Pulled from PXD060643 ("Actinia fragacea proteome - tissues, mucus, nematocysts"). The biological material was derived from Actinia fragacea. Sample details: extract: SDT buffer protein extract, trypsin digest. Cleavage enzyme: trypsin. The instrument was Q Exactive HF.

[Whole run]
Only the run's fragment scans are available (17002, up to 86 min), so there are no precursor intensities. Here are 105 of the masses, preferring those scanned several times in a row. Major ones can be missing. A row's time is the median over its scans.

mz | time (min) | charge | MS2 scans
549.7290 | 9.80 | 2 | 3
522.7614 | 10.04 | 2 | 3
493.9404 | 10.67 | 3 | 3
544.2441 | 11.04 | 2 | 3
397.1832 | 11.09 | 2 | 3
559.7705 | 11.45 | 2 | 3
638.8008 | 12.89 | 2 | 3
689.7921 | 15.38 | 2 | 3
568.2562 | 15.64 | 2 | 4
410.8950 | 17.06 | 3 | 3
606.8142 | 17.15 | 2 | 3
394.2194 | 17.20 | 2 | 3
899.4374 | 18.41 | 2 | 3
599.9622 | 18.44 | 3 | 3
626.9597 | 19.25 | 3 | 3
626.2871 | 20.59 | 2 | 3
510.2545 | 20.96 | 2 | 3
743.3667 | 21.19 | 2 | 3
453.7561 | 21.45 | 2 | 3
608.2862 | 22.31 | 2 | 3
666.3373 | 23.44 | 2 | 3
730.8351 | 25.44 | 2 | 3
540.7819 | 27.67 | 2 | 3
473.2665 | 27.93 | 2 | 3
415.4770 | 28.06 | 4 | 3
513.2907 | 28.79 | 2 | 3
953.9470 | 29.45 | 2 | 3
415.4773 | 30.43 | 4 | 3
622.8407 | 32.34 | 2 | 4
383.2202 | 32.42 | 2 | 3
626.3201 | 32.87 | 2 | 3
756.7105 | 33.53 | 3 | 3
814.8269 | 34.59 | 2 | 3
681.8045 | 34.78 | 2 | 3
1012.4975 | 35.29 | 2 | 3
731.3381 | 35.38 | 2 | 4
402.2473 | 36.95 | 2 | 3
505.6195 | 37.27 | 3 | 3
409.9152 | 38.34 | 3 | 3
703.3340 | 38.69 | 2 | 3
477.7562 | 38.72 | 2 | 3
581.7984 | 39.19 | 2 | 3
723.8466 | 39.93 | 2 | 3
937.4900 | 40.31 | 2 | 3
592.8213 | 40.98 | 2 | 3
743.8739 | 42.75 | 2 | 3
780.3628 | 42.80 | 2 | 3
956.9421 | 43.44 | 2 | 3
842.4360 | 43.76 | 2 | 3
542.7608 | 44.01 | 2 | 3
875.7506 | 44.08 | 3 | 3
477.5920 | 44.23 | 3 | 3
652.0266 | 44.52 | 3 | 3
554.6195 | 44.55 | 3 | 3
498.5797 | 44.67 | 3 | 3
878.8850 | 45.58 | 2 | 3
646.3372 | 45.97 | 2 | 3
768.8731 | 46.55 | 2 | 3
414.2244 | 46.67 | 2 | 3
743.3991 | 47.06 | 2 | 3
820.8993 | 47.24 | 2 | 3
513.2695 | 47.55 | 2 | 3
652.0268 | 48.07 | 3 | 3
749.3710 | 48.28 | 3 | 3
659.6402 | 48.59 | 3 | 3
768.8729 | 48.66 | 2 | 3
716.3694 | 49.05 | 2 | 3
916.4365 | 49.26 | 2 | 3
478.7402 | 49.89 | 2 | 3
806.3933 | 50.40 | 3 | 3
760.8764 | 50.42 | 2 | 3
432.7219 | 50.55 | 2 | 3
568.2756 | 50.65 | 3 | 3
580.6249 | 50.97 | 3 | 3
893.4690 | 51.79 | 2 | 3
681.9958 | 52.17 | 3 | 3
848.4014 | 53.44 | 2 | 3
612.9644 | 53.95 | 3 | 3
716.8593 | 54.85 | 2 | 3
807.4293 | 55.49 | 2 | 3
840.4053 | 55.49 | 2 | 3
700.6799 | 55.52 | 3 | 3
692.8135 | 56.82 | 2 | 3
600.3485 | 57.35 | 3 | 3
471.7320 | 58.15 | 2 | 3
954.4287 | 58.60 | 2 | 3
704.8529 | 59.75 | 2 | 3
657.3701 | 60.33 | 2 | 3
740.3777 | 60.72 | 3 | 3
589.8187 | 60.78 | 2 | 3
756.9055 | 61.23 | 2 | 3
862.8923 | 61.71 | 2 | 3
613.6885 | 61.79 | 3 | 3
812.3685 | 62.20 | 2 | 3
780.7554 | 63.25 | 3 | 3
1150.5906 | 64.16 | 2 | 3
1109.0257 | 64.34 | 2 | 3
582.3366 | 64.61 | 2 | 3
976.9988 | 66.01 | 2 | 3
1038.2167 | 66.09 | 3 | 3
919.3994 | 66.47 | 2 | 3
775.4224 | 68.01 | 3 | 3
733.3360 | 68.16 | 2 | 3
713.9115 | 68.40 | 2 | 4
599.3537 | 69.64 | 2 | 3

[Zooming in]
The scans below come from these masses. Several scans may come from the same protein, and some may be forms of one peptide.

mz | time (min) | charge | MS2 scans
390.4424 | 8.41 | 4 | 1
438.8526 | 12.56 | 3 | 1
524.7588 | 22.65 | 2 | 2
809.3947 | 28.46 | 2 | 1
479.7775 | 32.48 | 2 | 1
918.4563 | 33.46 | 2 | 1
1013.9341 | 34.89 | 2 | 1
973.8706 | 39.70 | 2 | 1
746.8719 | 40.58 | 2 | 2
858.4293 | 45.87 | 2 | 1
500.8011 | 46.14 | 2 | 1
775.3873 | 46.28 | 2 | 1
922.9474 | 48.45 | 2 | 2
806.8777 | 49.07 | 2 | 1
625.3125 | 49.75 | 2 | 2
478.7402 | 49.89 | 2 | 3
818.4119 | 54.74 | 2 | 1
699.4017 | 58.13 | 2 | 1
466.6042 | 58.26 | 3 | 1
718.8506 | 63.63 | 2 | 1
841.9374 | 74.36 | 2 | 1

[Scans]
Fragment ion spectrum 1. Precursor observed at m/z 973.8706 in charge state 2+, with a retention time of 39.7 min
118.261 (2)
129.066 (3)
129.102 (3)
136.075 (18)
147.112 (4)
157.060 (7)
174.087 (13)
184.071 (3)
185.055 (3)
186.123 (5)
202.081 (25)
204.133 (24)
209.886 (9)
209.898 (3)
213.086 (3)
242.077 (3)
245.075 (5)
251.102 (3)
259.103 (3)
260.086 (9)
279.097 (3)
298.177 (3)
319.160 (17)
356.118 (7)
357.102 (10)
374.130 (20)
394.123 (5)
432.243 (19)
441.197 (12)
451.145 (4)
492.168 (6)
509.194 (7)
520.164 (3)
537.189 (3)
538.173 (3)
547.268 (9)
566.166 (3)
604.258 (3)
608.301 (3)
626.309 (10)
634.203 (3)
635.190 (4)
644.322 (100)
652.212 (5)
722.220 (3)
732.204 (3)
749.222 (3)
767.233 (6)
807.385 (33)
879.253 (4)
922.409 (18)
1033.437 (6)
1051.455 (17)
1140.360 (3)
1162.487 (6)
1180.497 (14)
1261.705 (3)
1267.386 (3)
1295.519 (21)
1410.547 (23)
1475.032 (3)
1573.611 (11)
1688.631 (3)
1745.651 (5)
Best match: NSGDYDDEEDYPDLDGK, 99%
Identified fragments: 644.32 y6, 807.39 y7, 202.08 b2, 204.13 y2, 1410.55 y12, 1295.52 y11, 374.13 b4, 432.24 y4, 922.41 y8, 136.08 imm Y, 1051.46 y9, 319.16 y3, 1180.50 y10, 174.09 a2, 441.20 internal PDLD, 1573.61 y13, 357.10 b4-NH3, 626.31 y6-H2O, 260.09 internal SGD, 547.27 y5, 356.12 b4-H2O, 509.19 a5, 767.23 b7, 1033.44 y9-H2O, 1162.49 y10-H2O, 245.08 internal DE, 652.21 b6, 186.12 y2-H2O, 394.12 internal DYD, 1745.65 y15, 147.11 y1, 879.25 b8-NH3, 635.19 b6-NH3, 451.15 internal GDYD, 537.19 b5, 1688.63 y14, 184.07 b2-H2O, 129.10 y1-H2O, 749.22 b7-H2O, 259.10 b3, 213.09 internal PD, 185.06 b2-NH3, 251.10 internal DY-CO, 520.16 b5-NH3, 1140.36 b10, 242.08 b3-NH3, 634.20 b6-H2O, 279.10 internal DY

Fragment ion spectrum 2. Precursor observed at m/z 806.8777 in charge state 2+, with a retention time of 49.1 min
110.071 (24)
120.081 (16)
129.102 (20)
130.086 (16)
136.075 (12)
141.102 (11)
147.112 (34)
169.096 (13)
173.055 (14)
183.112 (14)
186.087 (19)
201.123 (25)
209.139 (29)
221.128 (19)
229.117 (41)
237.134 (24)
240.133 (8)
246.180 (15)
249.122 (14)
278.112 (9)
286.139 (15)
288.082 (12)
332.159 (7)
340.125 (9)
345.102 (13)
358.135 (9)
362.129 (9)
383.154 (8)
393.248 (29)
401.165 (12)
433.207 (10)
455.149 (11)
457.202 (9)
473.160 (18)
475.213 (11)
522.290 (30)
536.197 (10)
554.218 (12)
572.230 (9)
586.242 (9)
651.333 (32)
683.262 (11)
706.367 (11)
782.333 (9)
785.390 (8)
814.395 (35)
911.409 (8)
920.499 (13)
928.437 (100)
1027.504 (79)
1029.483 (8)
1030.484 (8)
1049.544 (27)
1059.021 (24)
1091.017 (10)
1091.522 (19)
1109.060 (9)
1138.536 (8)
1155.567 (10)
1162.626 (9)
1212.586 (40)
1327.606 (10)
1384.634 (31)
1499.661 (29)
Best match: IDGDGQVNYEEFVK, 99%
Identified fragments: 928.44 y7, 1027.50 y8, 229.12 b2, 1212.59 y10, 814.40 y6, 147.11 y1, 651.33 y5, 1384.63 y12, 522.29 y4, 1499.66 y13, 393.25 y3, 201.12 a2, 129.10 y1-H2O, 186.09 internal GQ, 130.09 y1-NH3, 120.08 imm F, 246.18 y2, 286.14 b3, 173.06 internal DG, 345.10 internal DGDG, 401.17 b4, 136.08 imm Y, 288.08 internal DGD, 536.20 internal NYEE, 1155.57 y9, 1327.61 y11, 782.33 b8-NH3, 586.24 b6, 278.11 internal NY, 358.14 internal GDGQ, 1138.54 y9-NH3, 911.41 y7-NH3, 383.15 b4-H2O

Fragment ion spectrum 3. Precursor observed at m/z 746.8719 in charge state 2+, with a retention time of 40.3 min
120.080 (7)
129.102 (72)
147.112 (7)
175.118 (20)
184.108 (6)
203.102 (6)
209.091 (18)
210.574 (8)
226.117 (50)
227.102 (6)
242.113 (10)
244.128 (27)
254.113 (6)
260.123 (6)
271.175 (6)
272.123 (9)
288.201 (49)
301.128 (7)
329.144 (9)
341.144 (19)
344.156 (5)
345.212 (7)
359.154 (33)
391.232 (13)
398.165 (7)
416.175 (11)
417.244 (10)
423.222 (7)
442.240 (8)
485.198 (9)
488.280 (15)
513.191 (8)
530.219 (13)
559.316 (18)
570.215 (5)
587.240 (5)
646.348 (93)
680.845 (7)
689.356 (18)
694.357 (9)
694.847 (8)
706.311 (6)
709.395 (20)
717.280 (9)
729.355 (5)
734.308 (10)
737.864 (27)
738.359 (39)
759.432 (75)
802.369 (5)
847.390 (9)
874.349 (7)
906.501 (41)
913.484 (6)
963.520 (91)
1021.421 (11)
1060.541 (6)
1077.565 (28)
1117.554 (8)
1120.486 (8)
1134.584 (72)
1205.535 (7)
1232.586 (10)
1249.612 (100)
Best match: DKDGNGFISAAELR, 99%
Identified fragments: 1249.61 y12, 646.35 y6, 963.52 y9, 759.43 y7, 1134.58 y11, 226.12 b2-H2O, 288.20 y2, 906.50 y8, 738.36 p-NH3^2, 359.15 b3, 1077.57 y10, 737.86 p-H2O^2, 244.13 b2, 175.12 y1, 341.14 b3-H2O, 559.32 y5, 689.36 y13^2, 488.28 y4, 530.22 b5, 416.18 b4, 417.24 y3, 734.31 b7, 1232.59 y12-NH3, 272.12 internal AAE, 847.39 b8, 717.28 b7-NH3, 513.19 b5-NH3, 1117.55 y11-NH3, 1205.54 b12, 120.08 imm F, 680.85 y13-NH3^2, 398.17 b4-H2O, 254.11 internal AAE-H2O, 1060.54 y10-NH3, 271.18 y2-NH3, 227.10 b2-NH3, 706.31 a7, 570.22 b6-NH3, 587.24 b6

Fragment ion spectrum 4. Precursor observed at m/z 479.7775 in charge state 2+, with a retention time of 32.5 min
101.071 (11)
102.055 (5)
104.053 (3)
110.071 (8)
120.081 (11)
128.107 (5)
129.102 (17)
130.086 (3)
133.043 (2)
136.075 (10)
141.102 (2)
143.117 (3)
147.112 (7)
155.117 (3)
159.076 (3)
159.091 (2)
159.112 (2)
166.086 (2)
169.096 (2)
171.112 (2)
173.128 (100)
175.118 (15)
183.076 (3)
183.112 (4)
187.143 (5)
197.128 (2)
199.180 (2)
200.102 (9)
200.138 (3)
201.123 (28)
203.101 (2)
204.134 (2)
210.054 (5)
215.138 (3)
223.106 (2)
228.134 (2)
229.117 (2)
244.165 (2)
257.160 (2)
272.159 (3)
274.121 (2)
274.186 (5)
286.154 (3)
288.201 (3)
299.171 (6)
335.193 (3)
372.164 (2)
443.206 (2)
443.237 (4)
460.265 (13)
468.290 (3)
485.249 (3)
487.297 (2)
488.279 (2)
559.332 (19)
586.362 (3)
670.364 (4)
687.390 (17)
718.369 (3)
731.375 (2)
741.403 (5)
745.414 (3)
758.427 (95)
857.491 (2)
Best match: TVAQVWVR, 99%
Identified fragments: 173.13 a2, 758.43 y6, 201.12 b2, 559.33 y4, 687.39 y5, 175.12 y1, 460.27 y3, 101.07 imm Q, 200.10 internal AQ, 299.17 internal VAQ, 274.19 y2, 741.40 y6-NH3, 670.36 y5-NH3, 183.11 b2-H2O, 443.24 y3-NH3, 272.16 b3, 200.14 internal QV-CO, 143.12 internal VA-CO, 286.15 internal VW, 485.25 internal AQVW, 159.09 imm W, 171.11 internal VA, 857.49 y7, 257.16 y2-NH3, 228.13 internal QV, 244.17 a3

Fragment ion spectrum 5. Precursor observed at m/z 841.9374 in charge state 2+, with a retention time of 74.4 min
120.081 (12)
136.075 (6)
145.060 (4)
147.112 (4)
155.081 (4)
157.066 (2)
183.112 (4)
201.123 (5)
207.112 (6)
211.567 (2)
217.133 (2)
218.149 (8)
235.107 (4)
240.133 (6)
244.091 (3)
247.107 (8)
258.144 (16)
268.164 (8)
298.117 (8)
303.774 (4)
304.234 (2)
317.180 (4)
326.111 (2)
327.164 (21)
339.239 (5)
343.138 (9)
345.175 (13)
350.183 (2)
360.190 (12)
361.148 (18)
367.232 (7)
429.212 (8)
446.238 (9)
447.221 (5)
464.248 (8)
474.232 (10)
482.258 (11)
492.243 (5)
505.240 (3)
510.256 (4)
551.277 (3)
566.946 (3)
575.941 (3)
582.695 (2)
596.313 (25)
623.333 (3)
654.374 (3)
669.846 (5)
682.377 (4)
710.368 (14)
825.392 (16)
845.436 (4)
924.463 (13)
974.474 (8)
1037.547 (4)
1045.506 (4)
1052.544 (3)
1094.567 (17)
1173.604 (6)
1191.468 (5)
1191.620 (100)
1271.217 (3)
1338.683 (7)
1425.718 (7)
Best match: SGLSFPGLVDSIYEAK, 99%
Identified fragments: 1191.62 y11, 596.31 y11^2, 327.16 b4-H2O, 1094.57 y10, 825.39 y7, 258.14 b3, 710.37 y6, 924.46 y8, 345.18 b4, 120.08 imm F, 482.26 internal PGLVD, 474.23 b5-H2O, 268.16 internal PGL, 464.25 a5, 218.15 y2, 1425.72 y13, 1338.68 y12, 367.23 internal PGLV, 136.08 imm Y, 207.11 internal SF-CO, 1173.60 b12, 240.13 b3-H2O, 492.24 b5, 201.12 y2-NH3, 669.85 y12^2, 1037.55 y9, 147.11 y1, 235.11 internal SF, 510.26 y4, 317.18 a4, 155.08 internal PG, 145.06 b2, 623.33 y5

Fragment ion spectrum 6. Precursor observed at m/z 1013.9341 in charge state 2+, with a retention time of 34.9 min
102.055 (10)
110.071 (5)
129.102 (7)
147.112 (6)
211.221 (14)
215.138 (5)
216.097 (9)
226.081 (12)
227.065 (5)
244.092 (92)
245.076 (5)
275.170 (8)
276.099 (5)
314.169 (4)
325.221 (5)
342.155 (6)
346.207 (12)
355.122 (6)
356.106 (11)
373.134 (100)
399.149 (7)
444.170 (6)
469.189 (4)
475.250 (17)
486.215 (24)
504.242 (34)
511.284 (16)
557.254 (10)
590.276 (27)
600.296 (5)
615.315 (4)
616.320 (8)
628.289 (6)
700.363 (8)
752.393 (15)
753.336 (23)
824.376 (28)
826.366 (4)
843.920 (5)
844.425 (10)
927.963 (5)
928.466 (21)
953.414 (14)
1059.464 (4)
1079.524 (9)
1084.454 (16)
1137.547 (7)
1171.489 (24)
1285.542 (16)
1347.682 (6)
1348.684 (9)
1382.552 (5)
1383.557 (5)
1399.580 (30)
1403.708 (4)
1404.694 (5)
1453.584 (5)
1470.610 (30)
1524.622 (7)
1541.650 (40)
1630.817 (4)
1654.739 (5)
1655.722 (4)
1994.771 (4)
Best match: NEEIAANNSMEAYDEAQK, 99%
Identified fragments: 373.13 b3, 244.09 b2, 1541.65 y14, 1399.58 y12, 1470.61 y13, 824.38 y7, 590.28 y5, 1171.49 y10, 486.22 b4, 753.34 y6, 475.25 y4, 1084.45 y9, 1285.54 y11, 953.41 y8, 346.21 y3, 226.08 b2-H2O, 356.11 b3-NH3, 102.06 imm E, 557.25 b5, 216.10 a2, 275.17 y2, 129.10 y1-H2O, 1524.62 y14-NH3, 444.17 internal DEAQ, 355.12 b3-H2O, 147.11 y1, 628.29 b6, 1383.56 y12-NH3 iso1, 245.08 internal DE, 227.07 b2-NH3, 1382.55 y12-NH3, 1654.74 y15, 1453.58 y13-NH3, 600.30 a6, 314.17 internal EIA, 469.19 b4-NH3

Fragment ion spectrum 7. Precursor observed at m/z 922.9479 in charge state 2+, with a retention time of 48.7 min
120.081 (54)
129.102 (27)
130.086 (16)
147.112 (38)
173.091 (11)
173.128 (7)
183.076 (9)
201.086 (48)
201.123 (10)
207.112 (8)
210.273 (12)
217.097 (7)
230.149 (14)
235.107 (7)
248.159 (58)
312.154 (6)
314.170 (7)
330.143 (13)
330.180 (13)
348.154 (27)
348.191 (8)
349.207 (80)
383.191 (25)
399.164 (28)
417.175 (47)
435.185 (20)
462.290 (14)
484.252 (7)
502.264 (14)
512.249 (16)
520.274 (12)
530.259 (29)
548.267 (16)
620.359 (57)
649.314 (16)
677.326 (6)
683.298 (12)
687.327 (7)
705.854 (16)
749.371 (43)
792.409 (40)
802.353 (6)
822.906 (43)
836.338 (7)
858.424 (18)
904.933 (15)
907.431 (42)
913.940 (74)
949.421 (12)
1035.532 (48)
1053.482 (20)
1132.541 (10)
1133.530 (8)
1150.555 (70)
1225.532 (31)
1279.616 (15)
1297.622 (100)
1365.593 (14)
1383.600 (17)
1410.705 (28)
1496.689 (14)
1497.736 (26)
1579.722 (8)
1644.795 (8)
Best match: EAFSLFDKDGDGTITTK, 99%
Identified fragments: 1297.62 y12, 349.21 y3, 913.94 p-H2O^2, 1150.56 y11, 248.16 y2, 620.36 y6, 120.08 imm F, 1035.53 y10, 201.09 b2, 417.18 b4-H2O, 822.91 y15^2, 749.37 y14^2, 907.43 y9, 792.41 y8, 147.11 y1, 1225.53 b11, 530.26 b5-H2O, 1410.71 y13, 129.10 y1-H2O, 348.15 b3, 1497.74 y14, 435.19 b4, 1053.48 b9, 858.42 y16^2, 1383.60 b13, 705.85 y13^2, 649.31 y12^2, 130.09 y1-NH3, 548.27 b5, 1279.62 y12-H2O, 462.29 y4, 230.15 y2-H2O, 1365.59 b13-H2O, 1496.69 b14, 330.14 b3-H2O, 330.18 internal FSL-H2O, 520.27 a5, 683.30 b13-H2O^2, 173.09 a2, 1132.54 y11-H2O, 201.12 internal SL, 183.08 b2-H2O, 207.11 internal FS-CO, 1644.80 y15, 348.19 internal FSL, 1133.53 y11-NH3, 1579.72 b15-H2O, 235.11 internal FS, 217.10 internal FS-H2O, 173.13 internal SL-CO, 677.33 b6-H2O

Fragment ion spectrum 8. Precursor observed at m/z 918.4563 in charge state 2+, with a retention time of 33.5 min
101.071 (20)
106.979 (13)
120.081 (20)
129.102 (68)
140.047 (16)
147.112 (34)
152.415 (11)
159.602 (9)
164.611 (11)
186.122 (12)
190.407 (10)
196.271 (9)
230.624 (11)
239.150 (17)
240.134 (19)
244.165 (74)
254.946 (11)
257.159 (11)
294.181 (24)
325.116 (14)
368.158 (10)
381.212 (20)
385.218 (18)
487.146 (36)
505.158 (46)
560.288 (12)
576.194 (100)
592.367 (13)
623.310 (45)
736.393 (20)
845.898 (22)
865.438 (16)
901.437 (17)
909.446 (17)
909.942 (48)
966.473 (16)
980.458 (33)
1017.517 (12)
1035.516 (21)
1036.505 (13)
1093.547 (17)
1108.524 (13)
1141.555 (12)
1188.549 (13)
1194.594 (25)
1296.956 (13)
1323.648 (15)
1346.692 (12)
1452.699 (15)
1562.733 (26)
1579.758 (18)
Best match: KQQEQTLDEINQSFK, 99%
Identified fragments: 129.10 y1-H2O, 909.94 p-NH3^2, 623.31 y5, 147.11 y1, 980.46 y8, 1562.73 y13-NH3, 1194.59 y10, 294.18 y2, 845.90 y14-NH3^2, 120.08 imm F, 381.21 y3, 101.07 imm Q, 736.39 y6, 240.13 b2-NH3, 385.22 b3, 1579.76 y13, 239.15 b2-H2O, 909.45 p-H2O^2, 1093.55 y9, 865.44 y7, 257.16 b2

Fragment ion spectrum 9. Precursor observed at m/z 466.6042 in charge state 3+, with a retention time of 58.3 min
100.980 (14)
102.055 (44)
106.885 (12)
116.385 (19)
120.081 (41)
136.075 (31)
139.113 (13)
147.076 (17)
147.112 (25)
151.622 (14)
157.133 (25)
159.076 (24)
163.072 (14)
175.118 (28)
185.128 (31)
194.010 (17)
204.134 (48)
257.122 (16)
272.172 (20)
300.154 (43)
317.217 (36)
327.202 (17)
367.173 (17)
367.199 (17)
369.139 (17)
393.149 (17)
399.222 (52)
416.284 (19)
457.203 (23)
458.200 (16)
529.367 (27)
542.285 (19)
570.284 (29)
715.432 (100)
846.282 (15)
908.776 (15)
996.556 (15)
Best match: IAAANEIGELVIGK, 99%
Identified fragments: 715.43 y7, 399.22 internal GELV, 204.13 y2, 102.06 imm E, 300.15 internal EIG, 317.22 y3, 185.13 b2, 570.28 b6, 529.37 y5, 147.11 y1, 157.13 a2, 416.28 y4, 327.20 b4, 257.12 internal AAN

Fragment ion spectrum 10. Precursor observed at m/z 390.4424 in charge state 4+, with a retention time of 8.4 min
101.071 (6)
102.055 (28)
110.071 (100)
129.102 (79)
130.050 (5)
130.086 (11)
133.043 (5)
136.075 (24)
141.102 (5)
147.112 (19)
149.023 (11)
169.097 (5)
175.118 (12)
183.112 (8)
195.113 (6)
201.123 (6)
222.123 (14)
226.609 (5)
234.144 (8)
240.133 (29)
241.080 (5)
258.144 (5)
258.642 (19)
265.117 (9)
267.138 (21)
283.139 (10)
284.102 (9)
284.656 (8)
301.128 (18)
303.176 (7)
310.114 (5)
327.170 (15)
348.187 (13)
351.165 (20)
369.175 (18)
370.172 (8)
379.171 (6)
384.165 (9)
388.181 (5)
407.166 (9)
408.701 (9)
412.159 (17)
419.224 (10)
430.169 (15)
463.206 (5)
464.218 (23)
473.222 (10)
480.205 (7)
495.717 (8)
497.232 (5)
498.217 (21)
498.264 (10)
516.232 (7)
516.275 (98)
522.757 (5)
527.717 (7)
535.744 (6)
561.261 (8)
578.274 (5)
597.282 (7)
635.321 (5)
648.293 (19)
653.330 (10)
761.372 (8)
Best match: QKEEVEYHPANSK, 99%
Identified fragments: 110.07 imm H, 516.28 y5, 129.10 y1-H2O, 240.13 b2-NH3, 102.06 imm E, 136.08 imm Y, 464.22 y8-H2O^2, 498.22 b4-NH3, 147.11 y1, 258.64 y5^2, 301.13 internal YH, 369.18 b3-NH3, 412.16 internal EYH-H2O, 430.17 internal EYH, 327.17 y6^2, 348.19 y3, 130.09 y1-NH3, 473.22 y8^2, 283.14 internal PAN, 498.26 y5-H2O, 653.33 y6, 419.22 y4, 408.70 y7^2, 234.14 y2, 370.17 internal PANS, 597.28 b5-NH3, 101.07 a1, 522.76 y9^2, 635.32 y6-H2O, 578.27 y10-H2O^2, 169.10 internal PA, 258.14 internal KE, 497.23 b4-H2O, 141.10 internal PA-CO

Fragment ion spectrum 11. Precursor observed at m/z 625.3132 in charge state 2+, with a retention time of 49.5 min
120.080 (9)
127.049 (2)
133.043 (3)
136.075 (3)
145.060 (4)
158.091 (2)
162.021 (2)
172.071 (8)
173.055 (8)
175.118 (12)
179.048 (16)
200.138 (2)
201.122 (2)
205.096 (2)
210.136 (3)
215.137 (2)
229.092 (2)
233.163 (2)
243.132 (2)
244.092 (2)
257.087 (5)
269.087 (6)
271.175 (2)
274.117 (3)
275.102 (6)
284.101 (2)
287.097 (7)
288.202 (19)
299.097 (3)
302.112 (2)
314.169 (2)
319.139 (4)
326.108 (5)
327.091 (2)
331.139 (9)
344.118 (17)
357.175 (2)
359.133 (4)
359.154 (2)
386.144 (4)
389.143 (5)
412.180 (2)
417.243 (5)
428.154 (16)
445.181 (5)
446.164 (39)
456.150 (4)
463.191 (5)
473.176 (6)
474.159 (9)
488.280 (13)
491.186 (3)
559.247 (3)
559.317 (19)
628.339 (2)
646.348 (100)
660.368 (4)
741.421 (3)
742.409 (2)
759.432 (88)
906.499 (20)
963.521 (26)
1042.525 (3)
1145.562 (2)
Compared with scan 3, the neutral mass is about 243.12 Da lighter. Shared peaks include that scan's y2, y3, y4, y5, y6, y7, y8 and y9. Moved by the same mass: scan 3's b4 to 173.06 (b2 here), b5 to 287.10 (b3 here), b6 to 344.12 (b4 here), b7 to 491.19 (b5 here).
Best match: DGNGFISAAELR, 99%
Identified fragments: 646.35 y6, 759.43 y7, 963.52 y9, 906.50 y8, 288.20 y2, 559.32 y5, 344.12 b4, 488.28 y4, 175.12 y1, 120.08 imm F, 474.16 b5-NH3, 173.06 b2, 172.07 internal GN, 287.10 b3, 473.18 b5-H2O, 269.09 b3-H2O, 463.19 a5, 326.11 b4-H2O, 417.24 y3, 319.14 internal NGF, 145.06 a2, 491.19 b5, 741.42 y7-H2O, 271.18 y2-NH3, 215.14 internal EL-CO, 742.41 y7-NH3, 243.13 internal EL, 327.09 b4-NH3, 628.34 y6-H2O, 229.09 internal GNG, 359.15 internal SAAE, 201.12 internal IS, 205.10 internal GF, 314.17 internal AEL, 158.09 y1-NH3

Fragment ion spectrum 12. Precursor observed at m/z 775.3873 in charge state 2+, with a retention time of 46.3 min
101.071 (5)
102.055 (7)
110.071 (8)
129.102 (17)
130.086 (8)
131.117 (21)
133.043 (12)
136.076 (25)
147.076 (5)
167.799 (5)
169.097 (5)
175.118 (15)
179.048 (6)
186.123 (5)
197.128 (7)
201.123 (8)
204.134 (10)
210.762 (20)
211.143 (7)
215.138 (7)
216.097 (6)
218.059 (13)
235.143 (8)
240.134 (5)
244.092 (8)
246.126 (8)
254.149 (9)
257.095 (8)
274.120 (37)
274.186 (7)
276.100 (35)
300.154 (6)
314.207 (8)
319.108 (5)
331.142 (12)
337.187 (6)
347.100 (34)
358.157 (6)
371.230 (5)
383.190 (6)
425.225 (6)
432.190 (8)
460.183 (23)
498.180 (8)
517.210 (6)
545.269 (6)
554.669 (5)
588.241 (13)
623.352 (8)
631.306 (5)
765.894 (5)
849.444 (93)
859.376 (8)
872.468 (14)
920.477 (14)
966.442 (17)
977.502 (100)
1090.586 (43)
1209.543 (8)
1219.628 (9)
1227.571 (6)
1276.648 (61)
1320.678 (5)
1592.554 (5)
Best match: IC(cam)GELGAPESYVVR, 99%
Identified fragments: 977.50 y9, 849.44 y7, 1276.65 y12, 1090.59 y10, 274.12 b2, 347.10 internal C(cam)GE, 136.08 imm Y, 460.18 b4, 175.12 y1, 920.48 y8, 218.06 internal C(cam)G, 133.04 imm C(cam), 331.14 b3, 1219.63 y11, 432.19 a4, 246.13 a2, 623.35 y5, 274.19 y2, 102.06 imm E, 425.23 y7^2, 300.15 internal GEL, 169.10 internal AP

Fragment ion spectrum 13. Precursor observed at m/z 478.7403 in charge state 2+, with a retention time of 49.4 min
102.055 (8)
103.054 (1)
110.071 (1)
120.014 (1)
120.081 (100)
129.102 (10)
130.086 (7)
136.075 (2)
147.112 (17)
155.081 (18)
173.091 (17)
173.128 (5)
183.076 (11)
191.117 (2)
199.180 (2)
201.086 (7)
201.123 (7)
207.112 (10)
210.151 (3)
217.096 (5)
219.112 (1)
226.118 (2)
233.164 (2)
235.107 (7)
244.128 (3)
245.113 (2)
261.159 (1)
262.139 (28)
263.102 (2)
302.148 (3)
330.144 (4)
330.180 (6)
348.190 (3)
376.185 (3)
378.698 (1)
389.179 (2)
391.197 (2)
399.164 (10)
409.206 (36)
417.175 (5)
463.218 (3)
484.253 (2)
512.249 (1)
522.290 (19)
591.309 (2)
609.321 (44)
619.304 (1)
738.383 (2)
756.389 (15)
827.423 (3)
Compared with scan 7, the neutral mass is about 888.42 Da lighter. Recurring here: scan 7's b2 and y1. Shifted by that mass: that scan's y11 to 262.14 (y2 here), y12 to 409.21 (y3 here), y13 to 522.29 (y4 here), y14 to 609.32 (y5 here), y15 to 756.39 (y6 here).
Best match: EAFSLFDK, 99%
Identified fragments: 120.08 imm F, 609.32 y5, 409.21 y3, 262.14 y2, 522.29 y4, 147.11 y1, 173.09 a2, 756.39 y6, 183.08 b2-H2O, 207.11 internal FS-CO, 129.10 y1-H2O, 102.06 a1, 235.11 internal FS, 201.12 internal SL, 201.09 b2, 130.09 y1-NH3, 330.18 internal FSL-H2O, 417.18 b4-H2O, 217.10 internal FS-H2O, 173.13 internal SL-CO, 330.14 b3-H2O, 244.13 y2-H2O, 827.42 y7, 463.22 internal SLFD, 376.19 internal LFD, 348.19 internal FSL, 591.31 y5-H2O, 191.12 internal AF-CO, 233.16 internal LF-CO, 738.38 y6-H2O, 263.10 internal FD, 245.11 y2-NH3, 391.20 y3-H2O, 378.70 y6^2, 261.16 internal LF, 219.11 internal AF

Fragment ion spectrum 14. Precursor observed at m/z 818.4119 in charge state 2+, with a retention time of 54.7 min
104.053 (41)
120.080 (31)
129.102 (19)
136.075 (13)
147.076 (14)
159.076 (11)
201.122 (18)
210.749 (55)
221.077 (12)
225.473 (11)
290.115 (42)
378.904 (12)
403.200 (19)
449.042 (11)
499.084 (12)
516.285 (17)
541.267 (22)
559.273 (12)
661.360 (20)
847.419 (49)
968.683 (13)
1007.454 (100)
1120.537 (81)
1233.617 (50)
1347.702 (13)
Best match: TGMILLC(cam)GEITSNAR, 99%
Identified fragments: 1007.45 y9, 1120.54 y10, 1233.62 y11, 847.42 y8, 290.12 b3, 104.05 imm M, 661.36 y6, 403.20 b4, 516.29 b5, 159.08 b2

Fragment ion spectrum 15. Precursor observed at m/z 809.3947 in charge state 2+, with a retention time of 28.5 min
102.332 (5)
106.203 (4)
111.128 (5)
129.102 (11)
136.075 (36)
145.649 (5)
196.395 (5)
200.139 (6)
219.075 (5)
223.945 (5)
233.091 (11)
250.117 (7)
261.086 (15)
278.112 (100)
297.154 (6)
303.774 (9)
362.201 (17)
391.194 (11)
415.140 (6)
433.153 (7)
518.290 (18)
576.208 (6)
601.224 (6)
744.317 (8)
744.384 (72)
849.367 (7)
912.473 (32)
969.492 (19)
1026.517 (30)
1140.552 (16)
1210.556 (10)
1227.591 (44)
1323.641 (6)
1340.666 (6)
Best match: YNISNGGPAPEGVTNK, 99%
Identified fragments: 278.11 b2, 744.38 y7, 1227.59 y13, 136.08 imm Y, 912.47 y9, 1026.52 y11, 969.49 y10, 518.29 y5, 362.20 y3, 1140.55 y12, 261.09 b2-NH3, 391.19 b3, 129.10 y1-H2O, 1210.56 y13-NH3, 250.12 a2, 1340.67 y14, 1323.64 y14-NH3

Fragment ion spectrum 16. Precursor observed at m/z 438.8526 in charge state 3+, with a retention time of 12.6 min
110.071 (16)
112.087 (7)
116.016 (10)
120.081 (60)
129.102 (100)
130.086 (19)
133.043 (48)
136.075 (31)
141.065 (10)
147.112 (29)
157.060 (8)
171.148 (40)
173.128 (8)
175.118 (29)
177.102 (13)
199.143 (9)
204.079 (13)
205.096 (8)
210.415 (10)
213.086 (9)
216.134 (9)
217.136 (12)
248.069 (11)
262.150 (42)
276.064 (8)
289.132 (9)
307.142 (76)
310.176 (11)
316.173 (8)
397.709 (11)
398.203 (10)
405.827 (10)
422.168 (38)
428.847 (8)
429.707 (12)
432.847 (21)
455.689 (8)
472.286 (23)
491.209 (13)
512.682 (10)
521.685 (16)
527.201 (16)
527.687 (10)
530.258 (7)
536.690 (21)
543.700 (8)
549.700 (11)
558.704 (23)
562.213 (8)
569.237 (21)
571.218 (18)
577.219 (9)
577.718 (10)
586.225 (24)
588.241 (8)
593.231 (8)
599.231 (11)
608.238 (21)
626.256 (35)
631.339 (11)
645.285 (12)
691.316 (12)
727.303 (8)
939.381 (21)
Best match: C(cam)SKPDTGFDC(cam)K, 99%
Identified fragments: 129.10 y1-H2O, 307.14 y2, 120.08 imm F, 133.04 a1, 422.17 y3, 626.26 y5, 147.11 y1, 569.24 y4, 432.85 p-H2O^3, 939.38 y8, 130.09 y1-NH3, 571.22 b5-NH3, 248.07 b2, 289.13 y2-H2O, 727.30 y6, 588.24 b5

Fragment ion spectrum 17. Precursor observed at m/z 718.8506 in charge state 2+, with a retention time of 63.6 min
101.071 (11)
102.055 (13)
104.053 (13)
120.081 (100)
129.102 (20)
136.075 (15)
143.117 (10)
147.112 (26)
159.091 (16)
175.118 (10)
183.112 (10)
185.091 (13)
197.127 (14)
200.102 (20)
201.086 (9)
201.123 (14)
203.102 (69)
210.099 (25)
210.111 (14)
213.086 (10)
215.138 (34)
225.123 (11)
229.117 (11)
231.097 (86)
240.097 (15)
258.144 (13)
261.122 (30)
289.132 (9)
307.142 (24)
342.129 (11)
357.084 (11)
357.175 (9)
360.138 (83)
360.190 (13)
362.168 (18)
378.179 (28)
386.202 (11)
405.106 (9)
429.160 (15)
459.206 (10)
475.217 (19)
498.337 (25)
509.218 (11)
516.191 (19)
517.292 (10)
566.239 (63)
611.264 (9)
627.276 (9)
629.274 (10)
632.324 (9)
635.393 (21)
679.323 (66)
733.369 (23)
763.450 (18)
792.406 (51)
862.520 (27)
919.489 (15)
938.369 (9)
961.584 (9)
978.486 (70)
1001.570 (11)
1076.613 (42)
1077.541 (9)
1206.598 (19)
Best match: TEEVWLLGMAC(cam)K, 75%
Identified fragments: 231.10 b2, 360.14 b3, 978.49 y8, 203.10 a2, 679.32 y6, 566.24 y5, 792.41 y7, 378.18 y3, 147.11 y1, 307.14 y2, 129.10 y1-H2O, 1206.60 y10, 159.09 imm W, 201.12 internal EV-CO, 102.06 imm E, 104.05 imm M, 509.22 y4, 229.12 internal EV, 342.13 b3-H2O, 213.09 b2-H2O, 459.21 b4, 289.13 y2-H2O, 627.28 b5-H2O

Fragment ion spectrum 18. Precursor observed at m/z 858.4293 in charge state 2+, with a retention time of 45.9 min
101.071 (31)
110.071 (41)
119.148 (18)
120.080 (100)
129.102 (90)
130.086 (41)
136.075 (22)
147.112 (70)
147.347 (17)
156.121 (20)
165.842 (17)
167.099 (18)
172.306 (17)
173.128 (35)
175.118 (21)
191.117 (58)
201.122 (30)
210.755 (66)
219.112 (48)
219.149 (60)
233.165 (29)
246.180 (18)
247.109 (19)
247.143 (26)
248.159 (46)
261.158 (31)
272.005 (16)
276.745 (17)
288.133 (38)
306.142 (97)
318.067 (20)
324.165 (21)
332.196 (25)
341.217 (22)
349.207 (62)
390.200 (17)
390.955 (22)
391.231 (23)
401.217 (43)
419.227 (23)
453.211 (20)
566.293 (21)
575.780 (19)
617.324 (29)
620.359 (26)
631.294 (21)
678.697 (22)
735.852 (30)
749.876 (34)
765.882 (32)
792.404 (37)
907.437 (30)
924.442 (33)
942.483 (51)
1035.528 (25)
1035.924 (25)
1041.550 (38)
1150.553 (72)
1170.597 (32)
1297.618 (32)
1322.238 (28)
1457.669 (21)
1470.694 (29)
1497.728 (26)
Relative to scan 7, the neutral mass is about 129.04 Da lighter. Recurring here: that scan's y3, y6, y8, y9, y10, y11, y12 and y14. Shifted by that mass: that scan's b3 to 219.11 (b2 here), b4 to 306.14 (b3 here), b5 to 419.23 (b4 here), b9 to 924.44 (b8 here).
Best match: AFSLFDKDGDGTITTK, 99%
Identified fragments: 120.08 imm F, 306.14 b3, 129.10 y1-H2O, 1150.55 y11, 147.11 y1, 349.21 y3, 191.12 a2, 219.11 b2, 248.16 y2, 401.22 b4-H2O, 130.09 y1-NH3, 288.13 b3-H2O, 792.40 y8, 173.13 internal SL-CO, 924.44 b8, 1297.62 y12, 261.16 internal LF, 201.12 internal SL, 907.44 y9, 233.17 internal LF-CO, 620.36 y6, 1497.73 y14, 1035.53 y10, 391.23 a4, 419.23 b4, 566.29 b5, 575.78 y11^2

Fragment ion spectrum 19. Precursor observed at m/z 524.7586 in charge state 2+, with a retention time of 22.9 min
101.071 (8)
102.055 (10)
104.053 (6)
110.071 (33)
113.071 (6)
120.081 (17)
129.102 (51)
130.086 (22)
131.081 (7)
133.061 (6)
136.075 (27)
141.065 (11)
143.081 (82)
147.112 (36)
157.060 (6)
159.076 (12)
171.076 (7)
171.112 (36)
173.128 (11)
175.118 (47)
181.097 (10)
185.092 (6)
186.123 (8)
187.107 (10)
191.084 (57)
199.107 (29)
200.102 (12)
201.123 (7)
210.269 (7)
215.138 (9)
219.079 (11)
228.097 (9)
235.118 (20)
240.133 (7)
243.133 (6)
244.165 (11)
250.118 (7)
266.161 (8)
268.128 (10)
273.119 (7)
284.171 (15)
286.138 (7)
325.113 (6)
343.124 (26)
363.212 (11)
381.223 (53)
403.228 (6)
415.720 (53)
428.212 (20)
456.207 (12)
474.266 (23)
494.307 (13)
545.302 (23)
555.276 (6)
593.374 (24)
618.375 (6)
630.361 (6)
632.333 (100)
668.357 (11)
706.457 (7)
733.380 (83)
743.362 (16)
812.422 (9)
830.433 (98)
Best match: SMPTSAAIDR, 99%
Identified fragments: 632.33 y6, 830.43 y8, 733.38 y7, 191.08 a2, 415.72 y8^2, 175.12 y1, 474.27 y4, 545.30 y5, 428.21 internal PTSAA, 219.08 b2, 268.13 internal PTS-H2O, 812.42 y8-H2O, 286.14 internal PTS, 273.12 y2-NH3, 403.23 y3, 104.05 imm M

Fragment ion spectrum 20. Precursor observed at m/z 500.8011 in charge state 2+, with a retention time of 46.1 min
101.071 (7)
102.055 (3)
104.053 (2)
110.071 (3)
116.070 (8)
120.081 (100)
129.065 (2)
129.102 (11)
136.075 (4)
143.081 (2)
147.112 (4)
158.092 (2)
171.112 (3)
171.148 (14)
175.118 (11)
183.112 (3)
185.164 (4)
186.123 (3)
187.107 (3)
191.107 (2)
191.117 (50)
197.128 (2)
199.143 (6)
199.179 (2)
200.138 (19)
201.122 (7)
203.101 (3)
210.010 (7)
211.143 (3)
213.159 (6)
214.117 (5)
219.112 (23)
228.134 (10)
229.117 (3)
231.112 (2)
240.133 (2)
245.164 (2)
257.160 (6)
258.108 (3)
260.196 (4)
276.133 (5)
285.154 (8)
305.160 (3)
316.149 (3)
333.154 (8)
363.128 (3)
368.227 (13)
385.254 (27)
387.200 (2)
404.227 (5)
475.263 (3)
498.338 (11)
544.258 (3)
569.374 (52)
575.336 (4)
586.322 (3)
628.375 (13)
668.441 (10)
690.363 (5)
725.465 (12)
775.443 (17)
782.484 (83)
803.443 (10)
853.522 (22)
Best match: FAGGVAIPLR, 99%
Identified fragments: 120.08 imm F, 782.48 y8, 569.37 y5, 191.12 a2, 385.25 y3, 219.11 b2, 853.52 y9, 368.23 y3-NH3, 725.47 y7, 175.12 y1, 498.34 y4, 228.13 internal GVA, 668.44 y6, 285.15 internal AGGV, 333.15 b4, 101.07 internal AG-CO, 214.12 internal GGV, 276.13 b3, 305.16 a4, 171.11 internal VA, 211.14 internal IP, 158.09 y1-NH3, 129.07 internal AG

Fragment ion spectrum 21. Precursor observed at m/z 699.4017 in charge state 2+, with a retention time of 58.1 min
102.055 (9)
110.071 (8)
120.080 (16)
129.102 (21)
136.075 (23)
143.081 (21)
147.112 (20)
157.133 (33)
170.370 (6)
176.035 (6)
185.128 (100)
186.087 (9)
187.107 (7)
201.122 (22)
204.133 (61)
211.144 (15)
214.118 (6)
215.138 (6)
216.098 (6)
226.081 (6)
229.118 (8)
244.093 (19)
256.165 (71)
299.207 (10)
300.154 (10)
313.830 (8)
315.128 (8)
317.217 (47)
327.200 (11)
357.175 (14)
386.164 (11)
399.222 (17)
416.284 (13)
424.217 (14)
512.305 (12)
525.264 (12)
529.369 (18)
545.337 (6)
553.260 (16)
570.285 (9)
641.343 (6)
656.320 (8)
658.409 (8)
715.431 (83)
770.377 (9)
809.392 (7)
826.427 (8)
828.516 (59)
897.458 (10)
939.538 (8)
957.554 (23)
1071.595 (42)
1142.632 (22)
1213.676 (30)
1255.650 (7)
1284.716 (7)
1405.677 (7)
Same neutral mass as scan 9, at another charge and at about the same time. Recurring here: scan 9's b4, b6, y1, y2, y3, y4, y5 and y7.
Best match: IAAANEIGELVIGK, 99%
Identified fragments: 185.13 b2, 715.43 y7, 256.17 b3, 204.13 y2, 828.52 y8, 317.22 y3, 1071.60 y10, 157.13 a2, 1213.68 y12, 957.55 y9, 1142.63 y11, 143.08 internal AA, 129.10 y1-H2O, 147.11 y1, 244.09 internal NE, 529.37 y5, 399.22 internal GELV, 553.26 b6-NH3, 424.22 b5-NH3, 357.18 internal NEI, 416.28 y4, 327.20 b4, 386.16 internal AANE, 299.21 y3-H2O, 300.15 internal EIG, 570.29 b6, 186.09 internal AN, 102.06 imm E, 658.41 y6, 939.54 y9-H2O, 315.13 internal ANE, 187.11 y2-NH3, 1284.72 y13, 226.08 internal NE-H2O, 216.10 internal NE-CO, 214.12 internal AAA

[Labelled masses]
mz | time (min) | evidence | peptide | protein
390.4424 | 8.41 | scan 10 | QKEEVEYHPANSK | Aminopeptidase NAALADL1 (A0A6P8I5P1)
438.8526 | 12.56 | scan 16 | C(cam)SKPDTGFDC(cam)K | Secreted protein PRY1-like (A0A6P8IMI0)
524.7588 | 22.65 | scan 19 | SMPTSAAIDR | phosphoglucomutase (alpha-D-glucose-1,6-bisphosphate-dependent) (A0A6P8J8R7)
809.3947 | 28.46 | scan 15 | YNISNGGPAPEGVTNK | phosphoglucomutase (alpha-D-glucose-1,6-bisphosphate-dependent) (A0A6P8J8R7)
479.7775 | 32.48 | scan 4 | TVAQVWVR | Aminopeptidase NAALADL1 (A0A6P8I5P1)
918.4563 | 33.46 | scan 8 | KQQEQTLDEINQSFK | Allograft inflammatory factor 1-like isoform X1 (A0A6P8I5U8)
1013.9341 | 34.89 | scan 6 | NEEIAANNSMEAYDEAQK | 14-3-3-like protein (A0A6P8IWK4)
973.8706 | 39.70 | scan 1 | NSGDYDDEEDYPDLDGK | Allograft inflammatory factor 1-like isoform X1 (A0A6P8I5U8)
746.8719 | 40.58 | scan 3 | DKDGNGFISAAELR | Calmodulin-like protein 12 (A0A6P8J6M5)
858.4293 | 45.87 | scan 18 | AFSLFDKDGDGTITTK | Calmodulin-like protein 12 (A0A6P8J6M5)
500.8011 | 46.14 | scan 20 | FAGGVAIPLR | S-adenosylmethionine synthase (A0A6P8IT70)
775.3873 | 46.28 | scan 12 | IC(cam)GELGAPESYVVR | phosphoglucomutase (alpha-D-glucose-1,6-bisphosphate-dependent) (A0A6P8J8R7)
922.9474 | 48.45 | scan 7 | EAFSLFDKDGDGTITTK | Calmodulin-like protein 12 (A0A6P8J6M5)
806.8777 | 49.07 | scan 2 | IDGDGQVNYEEFVK | Calmodulin-like protein 12 (A0A6P8J6M5)
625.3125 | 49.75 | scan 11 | DGNGFISAAELR | Calmodulin-like protein 12 (A0A6P8J6M5)
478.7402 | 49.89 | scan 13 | EAFSLFDK | Calmodulin-like protein 12 (A0A6P8J6M5)
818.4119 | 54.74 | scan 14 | TGMILLC(cam)GEITSNAR | S-adenosylmethionine synthase (A0A6P8IT70)
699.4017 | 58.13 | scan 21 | IAAANEIGELVIGK | phosphoglucomutase (alpha-D-glucose-1,6-bisphosphate-dependent) (A0A6P8J8R7)
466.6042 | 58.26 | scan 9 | IAAANEIGELVIGK | phosphoglucomutase (alpha-D-glucose-1,6-bisphosphate-dependent) (A0A6P8J8R7)
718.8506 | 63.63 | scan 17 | TEEVWLLGMAC(cam)K (uncertain) | -
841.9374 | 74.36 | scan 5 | SGLSFPGLVDSIYEAK | Aminopeptidase NAALADL1 (A0A6P8I5P1)

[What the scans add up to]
- Scans 1 and 8: 2 peptides of Allograft inflammatory factor 1-like isoform X1 (LOC116296482, A0A6P8I5U8, Actinia tenebrosa). These scans cover residues 17-48 of its 160 residues.
- Scans 2, 3, 7, 11, 13 and 18: 6 peptides of Calmodulin-like protein 12 (LOC116309061, A0A6P8J6M5, Actinia tenebrosa). These scans cover residues 15-31, 94-107 and 429-442 of its 447 residues.
- Scans 4, 5 and 10: 3 peptides of Aminopeptidase NAALADL1 (LOC116299362, A0A6P8I5P1, Actinia tenebrosa). These scans cover residues 16-28, 588-595 and 712-727 of its 758 residues.
- Scans 9, 12, 15, 19 and 21: 4 peptides of phosphoglucomutase (alpha-D-glucose-1,6-bisphosphate-dependent) (LOC116307973, A0A6P8J8R7, Actinia tenebrosa). These scans cover residues 76-89, 130-145, 237-250 and 334-343 of its 566 residues.
- Scans 14 and 20: 2 peptides of S-adenosylmethionine synthase (LOC116303936, A0A6P8IT70, Actinia tenebrosa). These scans cover residues 55-69 and 183-192 of its 387 residues.